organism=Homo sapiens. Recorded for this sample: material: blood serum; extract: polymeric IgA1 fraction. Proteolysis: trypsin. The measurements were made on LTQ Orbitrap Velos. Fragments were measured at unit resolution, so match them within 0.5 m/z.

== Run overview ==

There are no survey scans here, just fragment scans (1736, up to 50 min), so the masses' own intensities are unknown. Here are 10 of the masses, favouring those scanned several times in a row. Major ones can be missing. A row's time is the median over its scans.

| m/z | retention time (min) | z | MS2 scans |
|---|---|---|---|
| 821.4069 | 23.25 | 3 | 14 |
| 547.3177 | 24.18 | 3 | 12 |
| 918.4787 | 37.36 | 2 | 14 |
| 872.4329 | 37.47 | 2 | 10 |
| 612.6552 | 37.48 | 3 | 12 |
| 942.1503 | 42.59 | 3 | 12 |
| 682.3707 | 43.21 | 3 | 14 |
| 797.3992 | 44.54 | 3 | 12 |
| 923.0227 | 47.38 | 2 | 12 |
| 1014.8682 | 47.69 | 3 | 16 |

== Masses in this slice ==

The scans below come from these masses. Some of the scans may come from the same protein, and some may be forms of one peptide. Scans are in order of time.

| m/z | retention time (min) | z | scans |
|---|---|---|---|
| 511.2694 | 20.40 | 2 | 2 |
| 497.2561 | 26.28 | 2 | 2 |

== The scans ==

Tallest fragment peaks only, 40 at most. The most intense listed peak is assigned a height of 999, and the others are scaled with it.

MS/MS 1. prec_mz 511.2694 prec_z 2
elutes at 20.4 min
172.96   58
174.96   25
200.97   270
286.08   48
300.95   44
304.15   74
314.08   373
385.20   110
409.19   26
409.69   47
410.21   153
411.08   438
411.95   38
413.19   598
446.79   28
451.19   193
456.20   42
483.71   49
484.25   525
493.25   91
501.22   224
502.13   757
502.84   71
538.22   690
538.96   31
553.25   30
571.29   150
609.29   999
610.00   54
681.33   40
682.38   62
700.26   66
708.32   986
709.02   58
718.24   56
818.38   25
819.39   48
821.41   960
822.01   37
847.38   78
Fragment ions: 708.32 (y5); 821.41 (y6); 502.13 (prec-18^2); 411.08 (y6^2); 314.08 (b3); 200.97 (b2); 451.19 (y3); 571.29 (b5); 847.38 (b7); 304.15 (y2-18); 700.26 (b6); 682.38 (b6-18); 819.39 (a7); 553.25 (b5-18); 174.96 (y1)
Peptide matches:
1) TVLEKEM(+15.99)R [95%]
Protein: GTP-binding protein 4 (GTPBP4, Q9BZE4)

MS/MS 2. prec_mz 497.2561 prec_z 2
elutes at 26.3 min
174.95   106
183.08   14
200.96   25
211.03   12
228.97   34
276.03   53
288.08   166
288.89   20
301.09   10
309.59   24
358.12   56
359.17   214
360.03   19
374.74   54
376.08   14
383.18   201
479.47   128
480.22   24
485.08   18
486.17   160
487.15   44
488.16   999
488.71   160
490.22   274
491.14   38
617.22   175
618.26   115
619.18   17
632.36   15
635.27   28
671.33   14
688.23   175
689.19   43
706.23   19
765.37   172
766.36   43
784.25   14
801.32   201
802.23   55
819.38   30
Fragment ions: 359.17 (b4); 801.32 (b8-18); 688.23 (y6-18); 617.22 (y5-18); 288.08 (b3); 174.95 (b2 or y1); 802.23 (b8-18 iso1); 635.27 (y5); 360.03 (b4 iso1)
Peptide matches:
1) SSLAELM(+15.99)AR [98%]
Protein: Protein WWC3 (WWC3, Q9ULE0)

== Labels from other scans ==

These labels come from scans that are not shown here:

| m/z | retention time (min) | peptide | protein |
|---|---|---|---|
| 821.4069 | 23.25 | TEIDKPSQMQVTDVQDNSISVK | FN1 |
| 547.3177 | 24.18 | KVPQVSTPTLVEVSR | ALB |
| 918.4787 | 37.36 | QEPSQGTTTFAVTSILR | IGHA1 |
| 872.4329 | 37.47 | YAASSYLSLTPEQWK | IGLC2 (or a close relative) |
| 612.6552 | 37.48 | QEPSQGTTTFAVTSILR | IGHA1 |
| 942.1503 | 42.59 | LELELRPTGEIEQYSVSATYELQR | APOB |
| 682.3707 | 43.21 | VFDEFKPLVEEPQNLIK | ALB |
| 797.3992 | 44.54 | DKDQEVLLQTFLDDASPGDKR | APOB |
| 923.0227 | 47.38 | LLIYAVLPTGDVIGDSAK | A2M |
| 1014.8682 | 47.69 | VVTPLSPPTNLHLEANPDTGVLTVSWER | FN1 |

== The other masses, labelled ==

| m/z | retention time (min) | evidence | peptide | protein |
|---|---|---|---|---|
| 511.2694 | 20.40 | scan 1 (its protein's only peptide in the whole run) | TVLEKEM(+15.99)R | GTPBP4 (rests on one peptide) |
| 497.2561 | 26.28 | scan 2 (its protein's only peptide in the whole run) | SSLAELM(+15.99)AR | WWC3 (rests on one peptide) |